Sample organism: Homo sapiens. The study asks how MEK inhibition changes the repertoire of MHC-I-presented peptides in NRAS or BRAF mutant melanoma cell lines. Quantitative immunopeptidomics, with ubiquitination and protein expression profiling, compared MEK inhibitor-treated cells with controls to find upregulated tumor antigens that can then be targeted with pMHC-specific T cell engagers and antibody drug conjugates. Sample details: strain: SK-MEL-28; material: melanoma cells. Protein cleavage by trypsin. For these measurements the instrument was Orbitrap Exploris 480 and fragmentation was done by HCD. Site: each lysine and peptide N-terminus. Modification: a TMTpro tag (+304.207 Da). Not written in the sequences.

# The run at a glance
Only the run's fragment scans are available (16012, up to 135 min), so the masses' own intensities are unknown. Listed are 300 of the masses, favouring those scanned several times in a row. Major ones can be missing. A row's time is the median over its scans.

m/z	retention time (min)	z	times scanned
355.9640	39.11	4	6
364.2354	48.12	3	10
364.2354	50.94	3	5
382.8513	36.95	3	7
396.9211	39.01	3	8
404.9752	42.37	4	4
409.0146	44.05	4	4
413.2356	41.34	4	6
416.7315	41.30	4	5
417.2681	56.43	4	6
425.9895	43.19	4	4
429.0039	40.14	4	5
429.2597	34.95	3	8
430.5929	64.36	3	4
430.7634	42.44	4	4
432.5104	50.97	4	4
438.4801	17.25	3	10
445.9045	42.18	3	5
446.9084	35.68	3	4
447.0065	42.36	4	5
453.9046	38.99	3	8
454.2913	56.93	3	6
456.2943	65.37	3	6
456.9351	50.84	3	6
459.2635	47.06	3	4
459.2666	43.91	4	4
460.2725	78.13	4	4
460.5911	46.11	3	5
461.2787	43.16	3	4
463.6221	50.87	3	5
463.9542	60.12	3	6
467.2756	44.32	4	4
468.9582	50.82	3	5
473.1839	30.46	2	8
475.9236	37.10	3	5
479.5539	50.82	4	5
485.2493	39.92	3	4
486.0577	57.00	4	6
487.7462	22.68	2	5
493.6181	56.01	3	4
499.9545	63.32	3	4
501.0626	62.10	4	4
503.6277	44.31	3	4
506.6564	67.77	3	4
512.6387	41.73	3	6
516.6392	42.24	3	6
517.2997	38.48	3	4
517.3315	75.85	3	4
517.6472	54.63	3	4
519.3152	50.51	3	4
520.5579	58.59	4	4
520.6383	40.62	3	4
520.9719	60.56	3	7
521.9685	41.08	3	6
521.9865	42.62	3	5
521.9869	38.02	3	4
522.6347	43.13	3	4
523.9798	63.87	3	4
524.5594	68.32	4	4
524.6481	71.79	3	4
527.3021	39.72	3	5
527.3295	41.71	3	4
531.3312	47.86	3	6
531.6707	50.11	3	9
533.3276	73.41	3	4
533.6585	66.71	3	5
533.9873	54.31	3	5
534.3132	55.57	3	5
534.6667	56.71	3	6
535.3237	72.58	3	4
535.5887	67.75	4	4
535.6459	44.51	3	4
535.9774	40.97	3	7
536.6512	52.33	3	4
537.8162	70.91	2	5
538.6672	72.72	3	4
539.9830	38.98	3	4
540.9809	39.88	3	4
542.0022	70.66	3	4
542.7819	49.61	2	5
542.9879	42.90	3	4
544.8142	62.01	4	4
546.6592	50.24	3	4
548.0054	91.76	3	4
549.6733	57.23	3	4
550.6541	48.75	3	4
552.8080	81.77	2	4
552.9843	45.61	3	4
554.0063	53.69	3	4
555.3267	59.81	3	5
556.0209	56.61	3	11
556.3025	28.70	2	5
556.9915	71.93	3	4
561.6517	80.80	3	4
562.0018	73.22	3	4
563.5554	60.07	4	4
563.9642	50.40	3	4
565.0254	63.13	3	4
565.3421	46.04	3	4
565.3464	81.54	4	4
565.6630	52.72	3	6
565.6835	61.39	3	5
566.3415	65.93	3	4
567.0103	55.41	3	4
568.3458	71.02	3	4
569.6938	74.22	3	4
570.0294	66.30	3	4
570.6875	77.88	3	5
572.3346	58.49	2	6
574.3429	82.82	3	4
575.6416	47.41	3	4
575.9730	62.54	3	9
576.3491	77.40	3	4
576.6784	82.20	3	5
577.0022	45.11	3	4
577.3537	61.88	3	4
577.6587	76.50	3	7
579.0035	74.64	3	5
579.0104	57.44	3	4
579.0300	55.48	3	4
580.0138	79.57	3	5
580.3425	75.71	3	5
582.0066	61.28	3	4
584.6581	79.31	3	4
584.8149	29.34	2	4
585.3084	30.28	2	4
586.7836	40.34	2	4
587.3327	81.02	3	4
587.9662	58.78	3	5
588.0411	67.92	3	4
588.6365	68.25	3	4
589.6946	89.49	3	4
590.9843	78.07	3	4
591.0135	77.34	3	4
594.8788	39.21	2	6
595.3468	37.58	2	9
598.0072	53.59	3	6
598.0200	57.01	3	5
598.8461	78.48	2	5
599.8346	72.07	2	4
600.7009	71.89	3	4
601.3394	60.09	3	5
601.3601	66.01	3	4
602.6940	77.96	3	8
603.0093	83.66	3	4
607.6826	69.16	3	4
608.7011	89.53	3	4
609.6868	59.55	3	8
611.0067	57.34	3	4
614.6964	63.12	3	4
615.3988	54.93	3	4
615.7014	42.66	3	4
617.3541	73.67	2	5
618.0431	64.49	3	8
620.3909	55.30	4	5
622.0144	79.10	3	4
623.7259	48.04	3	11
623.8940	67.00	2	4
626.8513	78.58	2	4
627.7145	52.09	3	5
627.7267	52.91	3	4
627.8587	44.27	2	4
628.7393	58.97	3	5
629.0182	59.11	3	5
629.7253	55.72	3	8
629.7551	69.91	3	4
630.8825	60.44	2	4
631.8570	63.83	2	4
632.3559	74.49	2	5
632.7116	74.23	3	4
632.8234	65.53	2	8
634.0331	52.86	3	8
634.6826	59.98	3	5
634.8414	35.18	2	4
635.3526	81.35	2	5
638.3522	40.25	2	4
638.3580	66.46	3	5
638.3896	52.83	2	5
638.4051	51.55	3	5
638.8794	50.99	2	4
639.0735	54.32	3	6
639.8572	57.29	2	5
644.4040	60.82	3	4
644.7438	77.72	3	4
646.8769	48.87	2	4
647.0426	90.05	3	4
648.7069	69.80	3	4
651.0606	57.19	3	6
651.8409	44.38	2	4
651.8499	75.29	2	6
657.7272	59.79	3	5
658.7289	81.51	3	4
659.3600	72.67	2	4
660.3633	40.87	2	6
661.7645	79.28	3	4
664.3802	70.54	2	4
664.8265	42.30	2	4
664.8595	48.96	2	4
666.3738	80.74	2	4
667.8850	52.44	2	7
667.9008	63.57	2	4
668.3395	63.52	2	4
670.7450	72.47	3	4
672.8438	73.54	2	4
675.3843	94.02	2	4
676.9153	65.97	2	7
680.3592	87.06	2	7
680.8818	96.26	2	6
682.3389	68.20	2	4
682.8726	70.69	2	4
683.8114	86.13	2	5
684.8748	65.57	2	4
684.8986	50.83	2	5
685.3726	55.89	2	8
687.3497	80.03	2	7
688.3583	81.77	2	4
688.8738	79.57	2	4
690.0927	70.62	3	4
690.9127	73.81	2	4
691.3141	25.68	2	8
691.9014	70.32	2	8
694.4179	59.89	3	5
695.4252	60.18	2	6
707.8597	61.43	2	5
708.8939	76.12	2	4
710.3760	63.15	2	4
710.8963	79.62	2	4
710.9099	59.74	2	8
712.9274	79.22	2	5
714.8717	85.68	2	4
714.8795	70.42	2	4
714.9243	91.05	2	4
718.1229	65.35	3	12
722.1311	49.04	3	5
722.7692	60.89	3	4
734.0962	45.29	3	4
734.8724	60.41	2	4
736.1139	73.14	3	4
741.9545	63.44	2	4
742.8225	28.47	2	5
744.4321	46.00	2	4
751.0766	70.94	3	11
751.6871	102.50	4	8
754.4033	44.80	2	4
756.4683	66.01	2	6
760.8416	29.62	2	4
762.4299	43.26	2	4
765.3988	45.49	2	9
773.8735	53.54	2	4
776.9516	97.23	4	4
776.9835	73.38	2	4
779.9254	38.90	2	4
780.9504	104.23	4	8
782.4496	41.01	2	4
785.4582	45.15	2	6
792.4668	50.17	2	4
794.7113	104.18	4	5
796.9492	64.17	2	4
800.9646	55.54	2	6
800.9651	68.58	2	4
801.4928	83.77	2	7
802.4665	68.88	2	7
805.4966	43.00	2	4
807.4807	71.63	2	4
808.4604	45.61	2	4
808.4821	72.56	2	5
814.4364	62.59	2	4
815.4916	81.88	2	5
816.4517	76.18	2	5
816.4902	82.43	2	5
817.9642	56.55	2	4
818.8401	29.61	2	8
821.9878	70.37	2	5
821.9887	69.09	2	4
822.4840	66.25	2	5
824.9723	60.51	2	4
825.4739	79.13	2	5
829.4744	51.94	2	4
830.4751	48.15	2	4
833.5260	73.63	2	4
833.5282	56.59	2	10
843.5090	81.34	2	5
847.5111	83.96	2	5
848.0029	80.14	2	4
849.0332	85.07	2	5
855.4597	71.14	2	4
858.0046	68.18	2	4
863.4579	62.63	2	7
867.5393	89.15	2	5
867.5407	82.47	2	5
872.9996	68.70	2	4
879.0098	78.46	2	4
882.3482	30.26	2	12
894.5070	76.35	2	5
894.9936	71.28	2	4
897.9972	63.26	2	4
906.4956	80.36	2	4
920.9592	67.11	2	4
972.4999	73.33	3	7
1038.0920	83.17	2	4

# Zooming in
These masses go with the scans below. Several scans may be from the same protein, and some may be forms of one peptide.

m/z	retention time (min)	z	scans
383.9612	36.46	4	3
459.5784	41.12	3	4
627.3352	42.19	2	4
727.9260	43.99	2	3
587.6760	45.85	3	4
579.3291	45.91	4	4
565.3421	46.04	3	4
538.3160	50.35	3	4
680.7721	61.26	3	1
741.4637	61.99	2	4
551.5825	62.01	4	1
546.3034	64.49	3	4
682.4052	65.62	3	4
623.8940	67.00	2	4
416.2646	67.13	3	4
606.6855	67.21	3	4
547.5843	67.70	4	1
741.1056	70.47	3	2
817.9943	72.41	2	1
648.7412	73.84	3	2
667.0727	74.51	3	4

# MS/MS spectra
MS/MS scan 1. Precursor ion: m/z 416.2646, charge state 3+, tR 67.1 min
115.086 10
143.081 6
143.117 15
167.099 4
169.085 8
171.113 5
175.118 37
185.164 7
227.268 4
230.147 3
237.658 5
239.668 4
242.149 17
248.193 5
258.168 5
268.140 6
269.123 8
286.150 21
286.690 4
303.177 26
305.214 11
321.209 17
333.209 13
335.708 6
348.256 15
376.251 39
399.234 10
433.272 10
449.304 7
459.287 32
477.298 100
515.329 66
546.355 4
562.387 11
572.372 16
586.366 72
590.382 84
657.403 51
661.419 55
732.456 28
Candidate: ATLAAVLQR (0.99)
Fragment matches: 175.118 = y1, 303.177 = y2, 515.329 = y4, 258.168 = y4++, 586.366 = y5, 657.403 = y6, 376.251 = b1, 477.298 = b2, 590.382 = b3, 661.419 = b4, 732.456 = b5, 286.150 = y2-NH3, 399.234 = y3-NH3, 459.287 = b2-H2O, 572.372 = b3-H2O, 348.256 = a1, 449.304 = a2, 562.387 = a3, 115.086 = internal AA-CO, 143.081 = internal AA, 143.117 = internal AV-CO, 171.113 = internal AV, 242.149 = internal LQ, 305.214 = intact tag

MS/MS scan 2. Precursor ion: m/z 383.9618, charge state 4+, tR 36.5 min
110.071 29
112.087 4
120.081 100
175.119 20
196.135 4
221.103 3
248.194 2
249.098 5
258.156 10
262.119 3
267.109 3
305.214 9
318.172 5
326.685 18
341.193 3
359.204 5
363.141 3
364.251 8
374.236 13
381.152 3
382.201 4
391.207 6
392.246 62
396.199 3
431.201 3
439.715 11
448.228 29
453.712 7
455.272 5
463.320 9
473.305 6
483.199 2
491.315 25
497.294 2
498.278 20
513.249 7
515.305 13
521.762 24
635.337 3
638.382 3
Candidate: SVFNEHPSRR (0.99)
Fragment matches: 175.119 = y1, 515.305 = y4, 258.156 = y4++, 326.685 = y5++, 391.207 = y6++, 448.228 = y7++, 521.762 = y8++, 392.246 = b1, 491.315 = b2, 638.382 = b3, 497.294 = y4-H2O, 498.278 = y4-NH3, 635.337 = y5-NH3, 318.172 = y5-NH3++, 382.201 = y6-H2O++, 439.715 = y7-NH3++, 513.249 = y8-NH3++, 473.305 = b2-H2O, 364.251 = a1, 463.320 = a2, 249.098 = internal EH-H2O, 262.119 = internal FN, 267.109 = internal EH, 341.193 = internal PSR, 363.141 = internal NEH-H2O, 381.152 = internal NEH, 110.071 = immonium H, 112.087 = immonium R-NH3, 120.081 = immonium F, 305.214 = intact tag

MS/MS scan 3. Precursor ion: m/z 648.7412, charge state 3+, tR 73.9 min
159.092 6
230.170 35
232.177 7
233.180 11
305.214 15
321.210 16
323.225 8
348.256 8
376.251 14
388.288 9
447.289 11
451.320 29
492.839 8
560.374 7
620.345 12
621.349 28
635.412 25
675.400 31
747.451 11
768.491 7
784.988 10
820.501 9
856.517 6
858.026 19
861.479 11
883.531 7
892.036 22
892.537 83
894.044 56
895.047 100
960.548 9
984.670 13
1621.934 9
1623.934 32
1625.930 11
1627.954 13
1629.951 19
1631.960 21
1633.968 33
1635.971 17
Candidate: AALDWVTKK (0.99)
Fragment matches: 451.320 = y1, 984.670 = y3, 492.839 = y3++, 635.412 = y5++, 784.988 = y8++, 376.251 = b1, 447.289 = b2, 560.374 = b3, 675.400 = b4, 861.479 = b5, 960.548 = b6, 747.451 = b8++, 348.256 = a1, 159.092 = immonium W, 305.214 = intact tag

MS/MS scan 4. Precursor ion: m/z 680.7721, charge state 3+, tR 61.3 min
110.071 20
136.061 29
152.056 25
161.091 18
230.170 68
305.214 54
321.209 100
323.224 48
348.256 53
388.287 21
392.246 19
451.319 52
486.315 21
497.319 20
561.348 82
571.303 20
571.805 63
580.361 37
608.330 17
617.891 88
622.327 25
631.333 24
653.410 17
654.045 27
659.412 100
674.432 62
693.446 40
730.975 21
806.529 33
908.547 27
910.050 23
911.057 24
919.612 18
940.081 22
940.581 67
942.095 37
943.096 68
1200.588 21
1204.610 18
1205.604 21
Candidate: KQQQILLEK (0.99)
Fragment matches: 451.319 = y1, 580.361 = y2, 693.446 = y3, 806.529 = y4, 919.612 = y5, 497.319 = b3++, 561.348 = b4++, 617.891 = b5++, 674.432 = b6++, 730.975 = b7++, 305.214 = intact tag

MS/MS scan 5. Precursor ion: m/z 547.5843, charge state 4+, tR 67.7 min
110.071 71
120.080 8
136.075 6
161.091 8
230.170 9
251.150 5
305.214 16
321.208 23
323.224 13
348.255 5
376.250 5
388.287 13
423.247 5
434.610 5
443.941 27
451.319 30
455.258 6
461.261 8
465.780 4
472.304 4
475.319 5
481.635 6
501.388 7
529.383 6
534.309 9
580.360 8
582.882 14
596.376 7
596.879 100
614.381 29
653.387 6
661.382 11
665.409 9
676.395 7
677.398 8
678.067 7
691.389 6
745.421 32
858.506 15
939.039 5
Candidate: AVADKVHLMYK (0.99)
Fragment matches: 451.319 = y1, 614.381 = y2, 745.421 = y3, 858.506 = y4, 376.250 = b1, 475.319 = b2, 661.382 = b4, 596.879 = b6++, 665.409 = b7++, 443.941 = b7+++, 481.635 = b8+++, 348.255 = a1, 251.150 = internal HL, 110.071 = immonium H, 136.075 = immonium Y, 305.214 = intact tag

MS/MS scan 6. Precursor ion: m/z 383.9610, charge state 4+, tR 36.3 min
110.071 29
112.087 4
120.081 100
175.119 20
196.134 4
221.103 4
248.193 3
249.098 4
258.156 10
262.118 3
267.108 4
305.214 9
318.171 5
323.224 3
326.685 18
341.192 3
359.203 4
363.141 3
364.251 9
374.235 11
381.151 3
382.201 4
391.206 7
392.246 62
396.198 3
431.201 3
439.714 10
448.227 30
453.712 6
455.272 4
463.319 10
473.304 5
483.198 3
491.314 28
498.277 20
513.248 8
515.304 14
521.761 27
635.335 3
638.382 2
The same precursor as scan 2 and at about the same time. The peaks in common include scan 2's b3, y1, y4, y4++, y5++, y6++, y7++ and y8++.
Candidate: SVFNEHPSRR (0.99)
Fragment matches: 175.119 = y1, 515.304 = y4, 258.156 = y4++, 326.685 = y5++, 391.206 = y6++, 448.227 = y7++, 521.761 = y8++, 392.246 = b1, 491.314 = b2, 638.382 = b3, 498.277 = y4-NH3, 635.335 = y5-NH3, 318.171 = y5-NH3++, 382.201 = y6-H2O++, 439.714 = y7-NH3++, 513.248 = y8-NH3++, 473.304 = b2-H2O, 364.251 = a1, 463.319 = a2, 249.098 = internal EH-H2O, 262.118 = internal FN, 267.108 = internal EH, 341.192 = internal PSR, 363.141 = internal NEH-H2O, 381.151 = internal NEH, 110.071 = immonium H, 112.087 = immonium R-NH3, 120.081 = immonium F, 305.214 = intact tag

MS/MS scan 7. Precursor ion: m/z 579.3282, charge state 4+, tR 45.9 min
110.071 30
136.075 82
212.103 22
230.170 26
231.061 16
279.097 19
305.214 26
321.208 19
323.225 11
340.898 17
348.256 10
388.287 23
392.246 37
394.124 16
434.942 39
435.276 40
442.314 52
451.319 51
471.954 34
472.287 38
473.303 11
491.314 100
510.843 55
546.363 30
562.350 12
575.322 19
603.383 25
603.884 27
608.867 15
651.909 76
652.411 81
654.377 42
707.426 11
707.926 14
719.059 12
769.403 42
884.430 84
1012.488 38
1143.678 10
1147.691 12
Candidate: SVYDDQPNAHKK (0.99)
Fragment matches: 451.319 = y1, 442.314 = y2++, 510.843 = y3++, 340.898 = y3+++, 546.363 = y4++, 603.383 = y5++, 651.909 = y6++, 434.942 = y6+++, 392.246 = b1, 491.314 = b2, 654.377 = b3, 769.403 = b4, 884.430 = b5, 1012.488 = b6, 707.426 = y7-NH3++, 473.303 = b2-H2O, 212.103 = internal PN, 231.061 = internal DD, 279.097 = internal YD, 394.124 = internal YDD, 110.071 = immonium H, 136.075 = immonium Y, 305.214 = intact tag, 435.276 = y6+++ iso1, 603.884 = y5++ iso1, 652.411 = y6++ iso1, 707.926 = y7-NH3++ iso1

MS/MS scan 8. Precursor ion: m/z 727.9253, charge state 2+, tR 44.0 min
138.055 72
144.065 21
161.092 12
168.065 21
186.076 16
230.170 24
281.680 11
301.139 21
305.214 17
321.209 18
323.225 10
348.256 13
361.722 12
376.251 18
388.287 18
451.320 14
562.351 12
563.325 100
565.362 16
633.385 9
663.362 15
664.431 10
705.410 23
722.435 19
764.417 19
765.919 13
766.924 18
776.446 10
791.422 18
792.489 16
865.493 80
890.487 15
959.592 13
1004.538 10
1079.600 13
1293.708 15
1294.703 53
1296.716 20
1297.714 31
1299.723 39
Candidate: ASAEGAVNK (0.99)
Fragment matches: 451.320 = y1, 565.362 = y2, 664.431 = y3, 792.489 = y5, 1079.600 = y8, 376.251 = b1, 663.362 = b4, 791.422 = b6, 890.487 = b7, 1004.538 = b8, 348.256 = a1, 305.214 = intact tag

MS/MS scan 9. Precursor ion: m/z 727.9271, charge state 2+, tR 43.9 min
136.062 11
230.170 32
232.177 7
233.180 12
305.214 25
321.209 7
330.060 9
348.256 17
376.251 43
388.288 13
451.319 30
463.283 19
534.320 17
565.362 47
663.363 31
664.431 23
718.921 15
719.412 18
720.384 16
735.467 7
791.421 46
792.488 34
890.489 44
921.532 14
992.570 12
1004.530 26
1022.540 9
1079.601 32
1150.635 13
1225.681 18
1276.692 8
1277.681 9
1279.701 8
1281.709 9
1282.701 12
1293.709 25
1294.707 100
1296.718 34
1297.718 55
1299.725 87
The same precursor as scan 8 and at about the same time. Recurring here: scan 8's b6, b7, b8, y1, y2, y3, y5 and y8.
Candidate: ASAEGAVNK (0.99)
Fragment matches: 451.319 = y1, 565.362 = y2, 664.431 = y3, 735.467 = y4, 792.488 = y5, 921.532 = y6, 992.570 = y7, 1079.601 = y8, 376.251 = b1, 463.283 = b2, 534.320 = b3, 663.363 = b4, 720.384 = b5, 791.421 = b6, 890.489 = b7, 1004.530 = b8, 348.256 = a1, 718.921 = p-H2O++, 719.412 = p-NH3++, 305.214 = intact tag

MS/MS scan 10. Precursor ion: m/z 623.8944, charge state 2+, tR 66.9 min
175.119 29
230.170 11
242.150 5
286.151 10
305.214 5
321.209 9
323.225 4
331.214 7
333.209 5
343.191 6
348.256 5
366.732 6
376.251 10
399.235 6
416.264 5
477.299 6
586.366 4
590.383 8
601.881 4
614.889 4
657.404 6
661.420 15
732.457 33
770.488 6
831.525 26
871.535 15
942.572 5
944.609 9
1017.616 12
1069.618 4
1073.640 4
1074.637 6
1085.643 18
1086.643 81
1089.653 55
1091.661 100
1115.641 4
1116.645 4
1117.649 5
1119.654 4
The same neutral mass as scan 1, in a different charge state and at about the same time. The peaks in common include scan 1's b1, b2, b3, b4, b5, y1, y5 and y6.
Candidate: ATLAAVLQR (0.99)
Fragment matches: 175.119 = y1, 416.264 = y3, 586.366 = y5, 657.404 = y6, 770.488 = y7, 871.535 = y8, 376.251 = b1, 477.299 = b2, 590.383 = b3, 661.420 = b4, 732.457 = b5, 831.525 = b6, 944.609 = b7, 286.151 = y2-NH3, 399.235 = y3-NH3, 348.256 = a1, 614.889 = p-H2O++, 242.150 = internal AAV, 305.214 = intact tag

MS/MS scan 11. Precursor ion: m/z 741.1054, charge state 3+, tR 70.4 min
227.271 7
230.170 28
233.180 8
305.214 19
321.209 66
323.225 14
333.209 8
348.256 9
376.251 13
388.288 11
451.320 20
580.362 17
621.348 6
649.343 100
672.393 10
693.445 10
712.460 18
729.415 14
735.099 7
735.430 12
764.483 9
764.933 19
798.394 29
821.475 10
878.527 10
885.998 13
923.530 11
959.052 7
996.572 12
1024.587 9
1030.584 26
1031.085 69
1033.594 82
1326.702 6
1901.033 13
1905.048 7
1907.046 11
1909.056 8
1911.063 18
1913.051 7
Candidate: ASYGDLKNAIEK (0.99)
Fragment matches: 451.320 = y1, 580.362 = y2, 693.445 = y3, 764.483 = y4, 878.527 = y5, 712.460 = y7++, 923.530 = y11++, 376.251 = b1, 798.394 = b5, 672.393 = b7++, 729.415 = b8++, 764.933 = b9++, 821.475 = b10++, 885.998 = b11++, 348.256 = a1, 735.099 = p-H2O+++, 735.430 = p-NH3+++, 305.214 = intact tag

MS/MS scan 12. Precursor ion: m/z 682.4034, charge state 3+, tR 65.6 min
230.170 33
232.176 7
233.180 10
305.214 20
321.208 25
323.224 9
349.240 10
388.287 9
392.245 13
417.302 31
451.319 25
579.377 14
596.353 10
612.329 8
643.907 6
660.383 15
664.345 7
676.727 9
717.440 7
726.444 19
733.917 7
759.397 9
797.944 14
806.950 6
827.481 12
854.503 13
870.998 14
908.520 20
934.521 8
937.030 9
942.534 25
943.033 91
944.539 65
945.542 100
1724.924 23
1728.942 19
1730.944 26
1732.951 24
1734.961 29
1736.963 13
Candidate: SGYFKQFQK (0.99)
Fragment matches: 451.319 = y1, 579.377 = y2, 726.444 = y3, 854.503 = y4, 643.907 = y5++, 717.440 = y6++, 827.481 = y8++, 392.245 = b1, 612.329 = b3, 759.397 = b4, 596.353 = b5++, 660.383 = b6++, 733.917 = b7++, 797.944 = b8++, 676.727 = p-NH3+++, 305.214 = intact tag

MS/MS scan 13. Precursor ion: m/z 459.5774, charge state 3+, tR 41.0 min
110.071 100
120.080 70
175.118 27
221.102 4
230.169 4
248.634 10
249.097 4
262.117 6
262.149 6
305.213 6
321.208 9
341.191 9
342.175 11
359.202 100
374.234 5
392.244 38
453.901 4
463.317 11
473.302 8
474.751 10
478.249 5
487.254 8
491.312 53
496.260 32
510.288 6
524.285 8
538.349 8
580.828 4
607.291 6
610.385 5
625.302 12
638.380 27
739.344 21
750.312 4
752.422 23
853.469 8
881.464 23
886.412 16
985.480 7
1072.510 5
Compared with scan 6, this peptide measures about 156.10 Da lighter. Recurring here: scan 6's b1, b2, b3 and y1. Shifted by that mass, divided by the ion's charge: that scan's y4 to 359.202 (y3 here), y5++ to 248.634 (y4++ here).
Candidate: SVFNEHPSR (0.99)
Fragment matches: 175.118 = y1, 262.149 = y2, 359.202 = y3, 496.260 = y4, 248.634 = y4++, 625.302 = y5, 739.344 = y6, 886.412 = y7, 985.480 = y8, 392.244 = b1, 491.312 = b2, 638.380 = b3, 752.422 = b4, 881.464 = b5, 341.191 = y3-H2O, 342.175 = y3-NH3, 478.249 = y4-H2O, 607.291 = y5-H2O, 473.302 = b2-H2O, 463.317 = a2, 610.385 = a3, 853.469 = a5, 453.901 = p-NH3+++, 262.117 = internal FN, 110.071 = immonium H, 120.080 = immonium F, 305.213 = intact tag

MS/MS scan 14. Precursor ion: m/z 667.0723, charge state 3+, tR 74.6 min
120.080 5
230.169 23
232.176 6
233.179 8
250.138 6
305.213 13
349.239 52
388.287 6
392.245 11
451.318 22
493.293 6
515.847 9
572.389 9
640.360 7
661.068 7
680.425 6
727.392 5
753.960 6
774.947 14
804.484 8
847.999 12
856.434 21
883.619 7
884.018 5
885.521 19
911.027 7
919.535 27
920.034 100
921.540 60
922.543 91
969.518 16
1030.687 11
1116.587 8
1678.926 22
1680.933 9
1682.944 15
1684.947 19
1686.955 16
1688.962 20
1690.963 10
Candidate: STFSEIFKK (0.99)
Fragment matches: 451.318 = y1, 883.619 = y2, 1030.687 = y3, 515.847 = y3++, 572.389 = y4++, 680.425 = y6++, 753.960 = y7++, 804.484 = y8++, 392.245 = b1, 493.293 = b2, 640.360 = b3, 727.392 = b4, 856.434 = b5, 969.518 = b6, 1116.587 = b7, 774.947 = b8++, 661.068 = p-H2O+++, 120.080 = immonium F, 305.213 = intact tag

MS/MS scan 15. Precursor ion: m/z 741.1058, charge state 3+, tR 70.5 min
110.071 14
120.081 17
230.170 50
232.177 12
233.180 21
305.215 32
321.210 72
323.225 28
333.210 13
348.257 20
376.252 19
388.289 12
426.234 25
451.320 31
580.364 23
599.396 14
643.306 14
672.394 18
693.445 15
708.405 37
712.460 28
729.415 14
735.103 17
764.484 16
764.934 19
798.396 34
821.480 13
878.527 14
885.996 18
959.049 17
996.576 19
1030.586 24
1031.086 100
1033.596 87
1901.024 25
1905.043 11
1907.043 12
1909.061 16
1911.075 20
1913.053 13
The same precursor as scan 11 and at about the same time. The peaks in common include scan 11's b10++, b11++, y1, y2, y3, y4, y5 and y7++.
Candidate: ASYGDLKNAIEK (0.99)
Fragment matches: 451.320 = y1, 580.364 = y2, 693.445 = y3, 764.484 = y4, 878.527 = y5, 712.460 = y7++, 376.252 = b1, 798.396 = b5, 672.394 = b7++, 729.415 = b8++, 764.934 = b9++, 821.480 = b10++, 885.996 = b11++, 348.257 = a1, 735.103 = p-H2O+++, 305.215 = intact tag

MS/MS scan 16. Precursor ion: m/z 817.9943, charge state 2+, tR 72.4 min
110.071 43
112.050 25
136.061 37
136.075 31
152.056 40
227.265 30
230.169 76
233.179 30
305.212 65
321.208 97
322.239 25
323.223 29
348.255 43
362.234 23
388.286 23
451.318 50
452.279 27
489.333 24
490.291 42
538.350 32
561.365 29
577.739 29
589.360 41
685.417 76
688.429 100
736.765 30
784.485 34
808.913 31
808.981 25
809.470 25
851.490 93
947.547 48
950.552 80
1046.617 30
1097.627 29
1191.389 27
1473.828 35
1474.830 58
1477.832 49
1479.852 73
Candidate: GQVVYVFSK (0.99)
Fragment matches: 451.318 = y1, 538.350 = y2, 685.417 = y3, 784.485 = y4, 947.547 = y5, 1046.617 = y6, 362.234 = b1, 490.291 = b2, 589.360 = b3, 688.429 = b4, 851.490 = b5, 950.552 = b6, 1097.627 = b7, 561.365 = a3, 808.981 = p-H2O++, 809.470 = p-NH3++, 136.075 = immonium Y, 305.212 = intact tag

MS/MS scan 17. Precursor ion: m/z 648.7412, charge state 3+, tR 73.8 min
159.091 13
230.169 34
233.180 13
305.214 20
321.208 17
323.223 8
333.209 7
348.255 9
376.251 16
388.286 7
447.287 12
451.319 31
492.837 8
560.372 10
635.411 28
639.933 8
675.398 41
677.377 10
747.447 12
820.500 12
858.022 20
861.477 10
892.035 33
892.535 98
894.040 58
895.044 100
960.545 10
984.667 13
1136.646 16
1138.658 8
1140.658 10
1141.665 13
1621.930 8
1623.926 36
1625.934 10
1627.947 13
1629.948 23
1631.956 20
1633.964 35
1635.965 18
The same precursor as scan 3 and at about the same time. Shared peaks include that scan's b4, b5, b6, b8++, y1, y3, y3++ and y5++.
Candidate: AALDWVTKK (0.99)
Fragment matches: 451.319 = y1, 984.667 = y3, 492.837 = y3++, 635.411 = y5++, 376.251 = b1, 447.287 = b2, 560.372 = b3, 675.398 = b4, 861.477 = b5, 960.545 = b6, 747.447 = b8++, 348.255 = a1, 159.091 = immonium W, 305.214 = intact tag

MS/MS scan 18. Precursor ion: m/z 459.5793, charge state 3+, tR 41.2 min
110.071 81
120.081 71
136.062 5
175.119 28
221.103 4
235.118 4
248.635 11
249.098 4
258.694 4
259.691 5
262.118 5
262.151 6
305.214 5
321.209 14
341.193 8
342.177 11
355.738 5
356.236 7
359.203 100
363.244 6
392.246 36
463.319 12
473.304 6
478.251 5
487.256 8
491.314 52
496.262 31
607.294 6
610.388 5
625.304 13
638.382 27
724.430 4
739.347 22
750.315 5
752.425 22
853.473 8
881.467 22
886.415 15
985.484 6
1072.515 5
Same precursor as scan 13 and at about the same time. The peaks in common include scan 13's y2, y3, y4, y4++, y5, y6, y7 and y8.
Candidate: SVFNEHPSR (0.99)
Fragment matches: 175.119 = y1, 262.151 = y2, 359.203 = y3, 496.262 = y4, 248.635 = y4++, 625.304 = y5, 739.347 = y6, 886.415 = y7, 985.484 = y8, 392.246 = b1, 491.314 = b2, 638.382 = b3, 752.425 = b4, 881.467 = b5, 341.193 = y3-H2O, 342.177 = y3-NH3, 478.251 = y4-H2O, 607.294 = y5-H2O, 473.304 = b2-H2O, 463.319 = a2, 610.388 = a3, 724.430 = a4, 853.473 = a5, 235.118 = internal HP, 262.118 = internal FN, 110.071 = immonium H, 120.081 = immonium F, 305.214 = intact tag

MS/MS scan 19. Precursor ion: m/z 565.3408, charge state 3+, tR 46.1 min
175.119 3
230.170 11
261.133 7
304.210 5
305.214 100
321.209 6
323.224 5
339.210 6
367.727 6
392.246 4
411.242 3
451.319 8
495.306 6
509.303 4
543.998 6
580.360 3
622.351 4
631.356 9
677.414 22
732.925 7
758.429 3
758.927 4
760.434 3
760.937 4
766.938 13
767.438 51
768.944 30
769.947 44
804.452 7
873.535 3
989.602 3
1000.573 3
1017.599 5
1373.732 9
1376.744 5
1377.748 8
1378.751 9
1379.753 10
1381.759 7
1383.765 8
Candidate: SVSRSPVPEK (0.99)
Fragment matches: 451.319 = y1, 580.360 = y2, 677.414 = y3, 339.210 = y3++, 873.535 = y5, 392.246 = b1, 367.727 = b4++, 411.242 = b5++, 1017.599 = b7, 509.303 = b7++, 622.351 = b9++, 804.452 = b5-NH3, 1000.573 = b7-NH3, 989.602 = a7, 305.214 = intact tag

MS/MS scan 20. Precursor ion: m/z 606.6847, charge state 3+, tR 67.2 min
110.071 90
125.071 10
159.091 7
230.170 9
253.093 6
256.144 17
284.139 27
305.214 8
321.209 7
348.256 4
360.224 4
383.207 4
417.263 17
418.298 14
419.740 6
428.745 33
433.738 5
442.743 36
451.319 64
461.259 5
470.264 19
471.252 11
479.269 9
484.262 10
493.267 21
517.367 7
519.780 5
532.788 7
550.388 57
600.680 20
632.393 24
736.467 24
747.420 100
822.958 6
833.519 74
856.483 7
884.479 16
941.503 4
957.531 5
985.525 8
Candidate: IVDDHTPWVK (0.99)
Fragment matches: 451.319 = y1, 550.388 = y2, 736.467 = y3, 833.519 = y4, 417.263 = y4++, 418.298 = b1, 517.367 = b2, 632.393 = b3, 747.420 = b4, 884.479 = b5, 442.743 = b5++, 985.525 = b6, 493.267 = b6++, 360.224 = y3-NH3++, 433.738 = b5-H2O++, 484.262 = b6-H2O++, 532.788 = b7-H2O++, 856.483 = a5, 957.531 = a6, 600.680 = p-H2O+++, 253.093 = internal DH, 256.144 = internal PW-CO, 284.139 = internal PW, 383.207 = internal PWV, 110.071 = immonium H, 159.091 = immonium W, 305.214 = intact tag

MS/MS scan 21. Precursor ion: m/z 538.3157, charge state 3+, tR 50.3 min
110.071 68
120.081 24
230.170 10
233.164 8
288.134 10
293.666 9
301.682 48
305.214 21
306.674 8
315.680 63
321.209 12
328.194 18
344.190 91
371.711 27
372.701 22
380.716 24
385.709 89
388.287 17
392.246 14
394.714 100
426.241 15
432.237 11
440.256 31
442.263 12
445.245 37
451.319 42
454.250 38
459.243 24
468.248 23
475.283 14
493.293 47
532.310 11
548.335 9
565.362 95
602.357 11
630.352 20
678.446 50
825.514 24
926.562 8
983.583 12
Candidate: STHGTFLNK (0.99)
Fragment matches: 451.319 = y1, 565.362 = y2, 678.446 = y3, 825.514 = y4, 926.562 = y5, 983.583 = y6, 392.246 = b1, 493.293 = b2, 630.352 = b3, 315.680 = b3++, 344.190 = b4++, 394.714 = b5++, 468.248 = b6++, 548.335 = y2-NH3, 475.283 = b2-H2O, 306.674 = b3-H2O++, 385.709 = b5-H2O++, 459.243 = b6-H2O++, 602.357 = a3, 532.310 = p-H2O+++, 110.071 = immonium H, 120.081 = immonium F, 305.214 = intact tag

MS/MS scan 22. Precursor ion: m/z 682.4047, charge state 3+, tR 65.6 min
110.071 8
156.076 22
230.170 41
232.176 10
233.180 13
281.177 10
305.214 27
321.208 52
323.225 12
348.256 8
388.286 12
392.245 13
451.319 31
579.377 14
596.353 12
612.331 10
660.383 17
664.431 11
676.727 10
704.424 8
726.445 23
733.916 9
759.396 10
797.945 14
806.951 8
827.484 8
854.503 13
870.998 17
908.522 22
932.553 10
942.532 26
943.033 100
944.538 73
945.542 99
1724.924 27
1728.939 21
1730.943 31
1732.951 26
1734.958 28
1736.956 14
The same precursor as scan 12 and at about the same time. Shared peaks include that scan's b6++, b7++, b8++, y1, y2, y3, y4 and y8++.
Candidate: SGYFKQFQK (0.99)
Fragment matches: 451.319 = y1, 579.377 = y2, 726.445 = y3, 854.503 = y4, 827.484 = y8++, 392.245 = b1, 612.331 = b3, 759.396 = b4, 596.353 = b5++, 660.383 = b6++, 733.916 = b7++, 797.945 = b8++, 676.727 = p-NH3+++, 305.214 = intact tag

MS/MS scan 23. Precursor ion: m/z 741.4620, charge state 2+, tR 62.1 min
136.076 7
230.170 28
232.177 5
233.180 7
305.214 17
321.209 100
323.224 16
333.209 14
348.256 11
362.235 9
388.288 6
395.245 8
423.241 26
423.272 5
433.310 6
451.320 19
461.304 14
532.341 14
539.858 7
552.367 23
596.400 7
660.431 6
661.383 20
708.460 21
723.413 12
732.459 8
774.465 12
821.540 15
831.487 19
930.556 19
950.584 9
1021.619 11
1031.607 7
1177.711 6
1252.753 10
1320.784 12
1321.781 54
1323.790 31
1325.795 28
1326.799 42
Candidate: GVAELGVTK (0.99)
Fragment matches: 451.320 = y1, 552.367 = y2, 708.460 = y4, 821.540 = y5, 950.584 = y6, 1021.619 = y7, 362.235 = b1, 461.304 = b2, 532.341 = b3, 661.383 = b4, 774.465 = b5, 831.487 = b6, 930.556 = b7, 1031.607 = b8, 433.310 = a2, 732.459 = p-H2O++, 305.214 = intact tag

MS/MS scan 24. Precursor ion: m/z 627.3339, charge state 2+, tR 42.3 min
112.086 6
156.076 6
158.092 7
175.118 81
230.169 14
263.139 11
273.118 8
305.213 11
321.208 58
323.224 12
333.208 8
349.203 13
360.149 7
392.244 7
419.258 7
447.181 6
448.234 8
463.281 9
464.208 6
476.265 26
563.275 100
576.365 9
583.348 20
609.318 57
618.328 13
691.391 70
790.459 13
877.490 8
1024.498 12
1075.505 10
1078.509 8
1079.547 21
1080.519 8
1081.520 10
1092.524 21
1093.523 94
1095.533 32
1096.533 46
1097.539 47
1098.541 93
Candidate: GTIDVSSDR (0.99)
Fragment matches: 175.118 = y1, 464.208 = y4, 563.275 = y5, 463.281 = b2, 576.365 = b3, 691.391 = b4, 790.459 = b5, 877.490 = b6, 1079.547 = b8, 158.092 = y1-NH3, 273.118 = y2-NH3, 360.149 = y3-NH3, 447.181 = y4-NH3, 618.328 = p-H2O++, 112.086 = immonium R-NH3, 305.213 = intact tag

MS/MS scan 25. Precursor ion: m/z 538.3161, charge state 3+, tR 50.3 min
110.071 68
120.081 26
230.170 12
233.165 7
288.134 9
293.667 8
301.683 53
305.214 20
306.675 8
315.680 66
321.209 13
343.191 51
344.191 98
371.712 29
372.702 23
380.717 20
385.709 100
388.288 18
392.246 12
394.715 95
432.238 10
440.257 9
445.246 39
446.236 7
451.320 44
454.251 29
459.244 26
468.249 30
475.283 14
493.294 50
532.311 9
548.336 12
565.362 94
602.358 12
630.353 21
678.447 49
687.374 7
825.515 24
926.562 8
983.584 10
The same precursor as scan 21 and at about the same time. Recurring here: that scan's b5++, b6++, y1, y2, y3, y4, y5 and y6.
Candidate: STHGTFLNK (0.99)
Fragment matches: 451.320 = y1, 565.362 = y2, 678.447 = y3, 825.515 = y4, 926.562 = y5, 983.584 = y6, 392.246 = b1, 493.294 = b2, 630.353 = b3, 315.680 = b3++, 687.374 = b4, 344.191 = b4++, 394.715 = b5++, 468.249 = b6++, 548.336 = y2-NH3, 475.283 = b2-H2O, 306.675 = b3-H2O++, 385.709 = b5-H2O++, 459.244 = b6-H2O++, 602.358 = a3, 532.311 = p-H2O+++, 110.071 = immonium H, 120.081 = immonium F, 305.214 = intact tag

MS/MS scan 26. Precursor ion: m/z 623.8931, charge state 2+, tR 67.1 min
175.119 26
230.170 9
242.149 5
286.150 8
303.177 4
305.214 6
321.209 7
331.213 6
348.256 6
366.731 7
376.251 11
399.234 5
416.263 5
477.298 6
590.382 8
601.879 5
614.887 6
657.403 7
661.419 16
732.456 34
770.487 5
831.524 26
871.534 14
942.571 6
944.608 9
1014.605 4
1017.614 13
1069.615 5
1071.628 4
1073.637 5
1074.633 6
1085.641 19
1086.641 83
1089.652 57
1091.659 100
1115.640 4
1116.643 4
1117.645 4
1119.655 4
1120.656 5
The same neutral mass as scan 1, at another charge and at about the same time. The peaks in common include that scan's b1, b2, b3, b4, b5, y1, y2 and y6.
Candidate: ATLAAVLQR (0.99)
Fragment matches: 175.119 = y1, 303.177 = y2, 416.263 = y3, 657.403 = y6, 770.487 = y7, 871.534 = y8, 376.251 = b1, 477.298 = b2, 590.382 = b3, 661.419 = b4, 732.456 = b5, 831.524 = b6, 944.608 = b7, 286.150 = y2-NH3, 399.234 = y3-NH3, 348.256 = a1, 614.887 = p-H2O++, 242.149 = internal AAV, 305.214 = intact tag

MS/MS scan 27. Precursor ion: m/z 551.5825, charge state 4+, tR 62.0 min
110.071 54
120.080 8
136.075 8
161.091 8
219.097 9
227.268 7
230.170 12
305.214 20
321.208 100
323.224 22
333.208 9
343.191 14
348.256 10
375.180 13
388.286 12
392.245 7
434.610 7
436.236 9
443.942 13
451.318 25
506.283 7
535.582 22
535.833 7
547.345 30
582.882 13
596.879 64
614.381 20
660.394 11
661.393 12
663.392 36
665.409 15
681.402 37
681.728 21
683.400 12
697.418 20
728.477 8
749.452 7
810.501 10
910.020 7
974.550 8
Relative to scan 5, this peptide measures about 15.99 Da heavier. Recurring here: that scan's b6++, b7++, b7+++, y1 and y2.
Candidate: AVADKVHLM(ox)YK (0.99)
Fragment matches: 451.318 = y1, 614.381 = y2, 506.283 = y5++, 547.345 = b5++, 596.879 = b6++, 665.409 = b7++, 443.942 = b7+++, 697.418 = y3-CH4SO, 810.501 = y4-CH4SO, 348.256 = a1, 535.582 = p-CH4SO++++, 110.071 = immonium H, 136.075 = immonium Y, 305.214 = intact tag, 535.833 = p-CH4SO++++ iso1

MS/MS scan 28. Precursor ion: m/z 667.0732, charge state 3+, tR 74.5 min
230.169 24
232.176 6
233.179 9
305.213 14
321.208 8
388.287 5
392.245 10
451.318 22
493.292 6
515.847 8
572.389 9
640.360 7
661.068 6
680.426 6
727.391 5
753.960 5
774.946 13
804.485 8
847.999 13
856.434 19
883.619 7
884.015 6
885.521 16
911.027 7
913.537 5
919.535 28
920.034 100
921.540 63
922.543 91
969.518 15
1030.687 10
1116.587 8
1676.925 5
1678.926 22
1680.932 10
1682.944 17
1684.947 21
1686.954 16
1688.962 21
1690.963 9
Same precursor as scan 14 and at about the same time. The peaks in common include scan 14's y1, y2, y3, y3++, y4++, y6++, y7++ and y8++.
Candidate: STFSEIFKK (0.99)
Fragment matches: 451.318 = y1, 883.619 = y2, 1030.687 = y3, 515.847 = y3++, 572.389 = y4++, 680.426 = y6++, 753.960 = y7++, 804.485 = y8++, 392.245 = b1, 493.292 = b2, 640.360 = b3, 727.391 = b4, 856.434 = b5, 969.518 = b6, 1116.587 = b7, 774.946 = b8++, 661.068 = p-H2O+++, 305.213 = intact tag

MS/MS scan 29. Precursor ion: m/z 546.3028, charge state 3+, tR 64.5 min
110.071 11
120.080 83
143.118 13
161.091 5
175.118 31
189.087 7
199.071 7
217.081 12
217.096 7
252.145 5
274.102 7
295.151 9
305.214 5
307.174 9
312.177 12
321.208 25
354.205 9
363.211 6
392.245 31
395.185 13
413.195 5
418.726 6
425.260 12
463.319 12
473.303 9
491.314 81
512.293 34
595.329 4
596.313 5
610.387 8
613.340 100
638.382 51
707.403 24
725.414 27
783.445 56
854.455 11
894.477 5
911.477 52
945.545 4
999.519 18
Candidate: SVFSEGITSLHR (0.99)
Fragment matches: 175.118 = y1, 312.177 = y2, 425.260 = y3, 512.293 = y4, 613.340 = y5, 307.174 = y5++, 783.445 = y7, 999.519 = y9, 392.245 = b1, 491.314 = b2, 638.382 = b3, 725.414 = b4, 854.455 = b5, 911.477 = b6, 295.151 = y2-NH3, 595.329 = y5-H2O, 596.313 = y5-NH3, 894.477 = y8-H2O, 473.303 = b2-H2O, 707.403 = b4-H2O, 463.319 = a2, 610.387 = a3, 161.091 = internal TS-CO, 189.087 = internal TS, 199.071 = internal SE-H2O, 217.081 = internal SE, 274.102 = internal SEG, 110.071 = immonium H, 120.080 = immonium F, 305.214 = intact tag

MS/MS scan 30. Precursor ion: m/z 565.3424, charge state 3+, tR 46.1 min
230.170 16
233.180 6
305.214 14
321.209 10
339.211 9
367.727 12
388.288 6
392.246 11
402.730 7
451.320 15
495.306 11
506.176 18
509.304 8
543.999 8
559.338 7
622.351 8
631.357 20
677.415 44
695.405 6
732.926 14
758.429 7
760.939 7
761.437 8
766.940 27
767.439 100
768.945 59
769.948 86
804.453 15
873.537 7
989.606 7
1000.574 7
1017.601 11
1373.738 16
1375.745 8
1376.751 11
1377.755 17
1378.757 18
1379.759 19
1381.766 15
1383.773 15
The same precursor as scan 19 and at about the same time. The peaks in common include scan 19's b4++, b7, b7++, b9++, y1, y3, y3++ and y5.
Candidate: SVSRSPVPEK (0.99)
Fragment matches: 451.320 = y1, 677.415 = y3, 339.211 = y3++, 873.537 = y5, 392.246 = b1, 367.727 = b4++, 1017.601 = b7, 509.304 = b7++, 622.351 = b9++, 804.453 = b5-NH3, 402.730 = b5-NH3++, 1000.574 = b7-NH3, 989.606 = a7, 559.338 = p-H2O+++, 305.214 = intact tag

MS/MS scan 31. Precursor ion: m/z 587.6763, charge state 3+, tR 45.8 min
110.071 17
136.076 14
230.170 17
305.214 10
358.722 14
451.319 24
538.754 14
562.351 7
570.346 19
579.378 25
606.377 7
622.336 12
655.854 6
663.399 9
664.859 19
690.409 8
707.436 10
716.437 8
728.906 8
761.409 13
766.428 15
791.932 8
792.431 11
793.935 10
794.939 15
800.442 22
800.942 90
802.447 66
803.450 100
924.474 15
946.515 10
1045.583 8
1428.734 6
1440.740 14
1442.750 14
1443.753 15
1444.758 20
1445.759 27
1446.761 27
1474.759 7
Candidate: TTDRYIQQK (0.99)
Fragment matches: 451.319 = y1, 579.378 = y2, 707.436 = y3, 570.346 = y6++, 622.336 = b3, 655.854 = b8++, 562.351 = y2-NH3, 690.409 = y3-NH3, 761.409 = b4-NH3, 924.474 = b5-NH3, 136.076 = immonium Y, 305.214 = intact tag

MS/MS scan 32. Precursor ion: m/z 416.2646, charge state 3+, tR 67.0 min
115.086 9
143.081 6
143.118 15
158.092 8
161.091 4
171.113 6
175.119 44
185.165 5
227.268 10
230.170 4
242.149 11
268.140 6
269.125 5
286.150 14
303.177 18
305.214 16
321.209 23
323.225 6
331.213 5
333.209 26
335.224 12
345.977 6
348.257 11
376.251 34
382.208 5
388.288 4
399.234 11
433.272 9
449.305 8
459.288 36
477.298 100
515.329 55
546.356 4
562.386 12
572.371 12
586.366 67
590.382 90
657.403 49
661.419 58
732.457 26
Same precursor as scan 1 and at about the same time. The peaks in common include scan 1's b3, b4, b5, y1, y2, y4, y5 and y6.
Candidate: ATLAAVLQR (0.99)
Fragment matches: 175.119 = y1, 303.177 = y2, 515.329 = y4, 586.366 = y5, 657.403 = y6, 376.251 = b1, 477.298 = b2, 590.382 = b3, 661.419 = b4, 732.457 = b5, 158.092 = y1-NH3, 286.150 = y2-NH3, 399.234 = y3-NH3, 459.288 = b2-H2O, 572.371 = b3-H2O, 348.257 = a1, 449.305 = a2, 562.386 = a3, 115.086 = internal AA-CO, 143.081 = internal AA, 143.118 = internal AV-CO, 171.113 = internal AV, 242.149 = internal LQ, 305.214 = intact tag

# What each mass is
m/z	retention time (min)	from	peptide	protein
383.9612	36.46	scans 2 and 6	SVFNEHPSRR	LIX1L
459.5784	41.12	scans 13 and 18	SVFNEHPSR	LIX1L
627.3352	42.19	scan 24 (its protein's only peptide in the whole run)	GTIDVSSDR	LRRC41 (rests on one peptide)
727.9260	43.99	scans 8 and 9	ASAEGAVNK	FMN1
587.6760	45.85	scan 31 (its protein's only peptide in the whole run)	TTDRYIQQK	MTA2 (rests on one peptide)
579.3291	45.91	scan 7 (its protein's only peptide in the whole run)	SVYDDQPNAHKK	EXOC6 (rests on one peptide)
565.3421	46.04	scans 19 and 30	SVSRSPVPEK	SRSF5
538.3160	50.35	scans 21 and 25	STHGTFLNK	SLC4A1AP
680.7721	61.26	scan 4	KQQQILLEK	SLC4A1AP
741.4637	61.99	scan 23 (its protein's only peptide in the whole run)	GVAELGVTK	FAM32A (rests on one peptide)
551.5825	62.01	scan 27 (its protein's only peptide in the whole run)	AVADKVHLM(ox)YK	TRIM25 (rests on one peptide)
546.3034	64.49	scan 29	SVFSEGITSLHR	FMN1
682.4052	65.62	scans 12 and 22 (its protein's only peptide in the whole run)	SGYFKQFQK	PRRC2C (rests on one peptide)
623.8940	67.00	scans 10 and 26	ATLAAVLQR	HK2
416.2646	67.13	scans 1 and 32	ATLAAVLQR	HK2
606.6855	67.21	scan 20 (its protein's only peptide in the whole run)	IVDDHTPWVK	CLPTM1 (rests on one peptide)
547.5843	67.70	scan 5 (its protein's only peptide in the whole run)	AVADKVHLMYK	TRIM25 (rests on one peptide)
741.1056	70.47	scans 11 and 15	ASYGDLKNAIEK	SRSF5
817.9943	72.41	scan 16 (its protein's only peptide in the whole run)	GQVVYVFSK	MIA (rests on one peptide)
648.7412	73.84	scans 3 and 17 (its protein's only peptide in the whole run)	AALDWVTKK	WDR46 (rests on one peptide)
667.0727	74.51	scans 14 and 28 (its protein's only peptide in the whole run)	STFSEIFKK	TKT (rests on one peptide)

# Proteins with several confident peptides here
- Scans 2, 6, 13 and 18: 2 peptides of LIX1-like protein (LIX1L, Q8IVB5). These scans cover residues 172-181 of its 337 residues.
- Scans 4, 21 and 25: 2 peptides of Kanadaptin (SLC4A1AP, Q9BWU0). These scans cover residues 184-192 and 243-251 of its 742 residues.
- Scans 8, 9 and 29: 2 peptides of Formin-1 (FMN1, Q68DA7). These scans cover residues 411-419 and 1148-1159 of its 1419 residues.
- Scans 11, 15, 19 and 30: 2 peptides of Serine/arginine-rich splicing factor 5 (SRSF5, Q13243). These scans cover residues 152-163 and 229-238 of its 272 residues.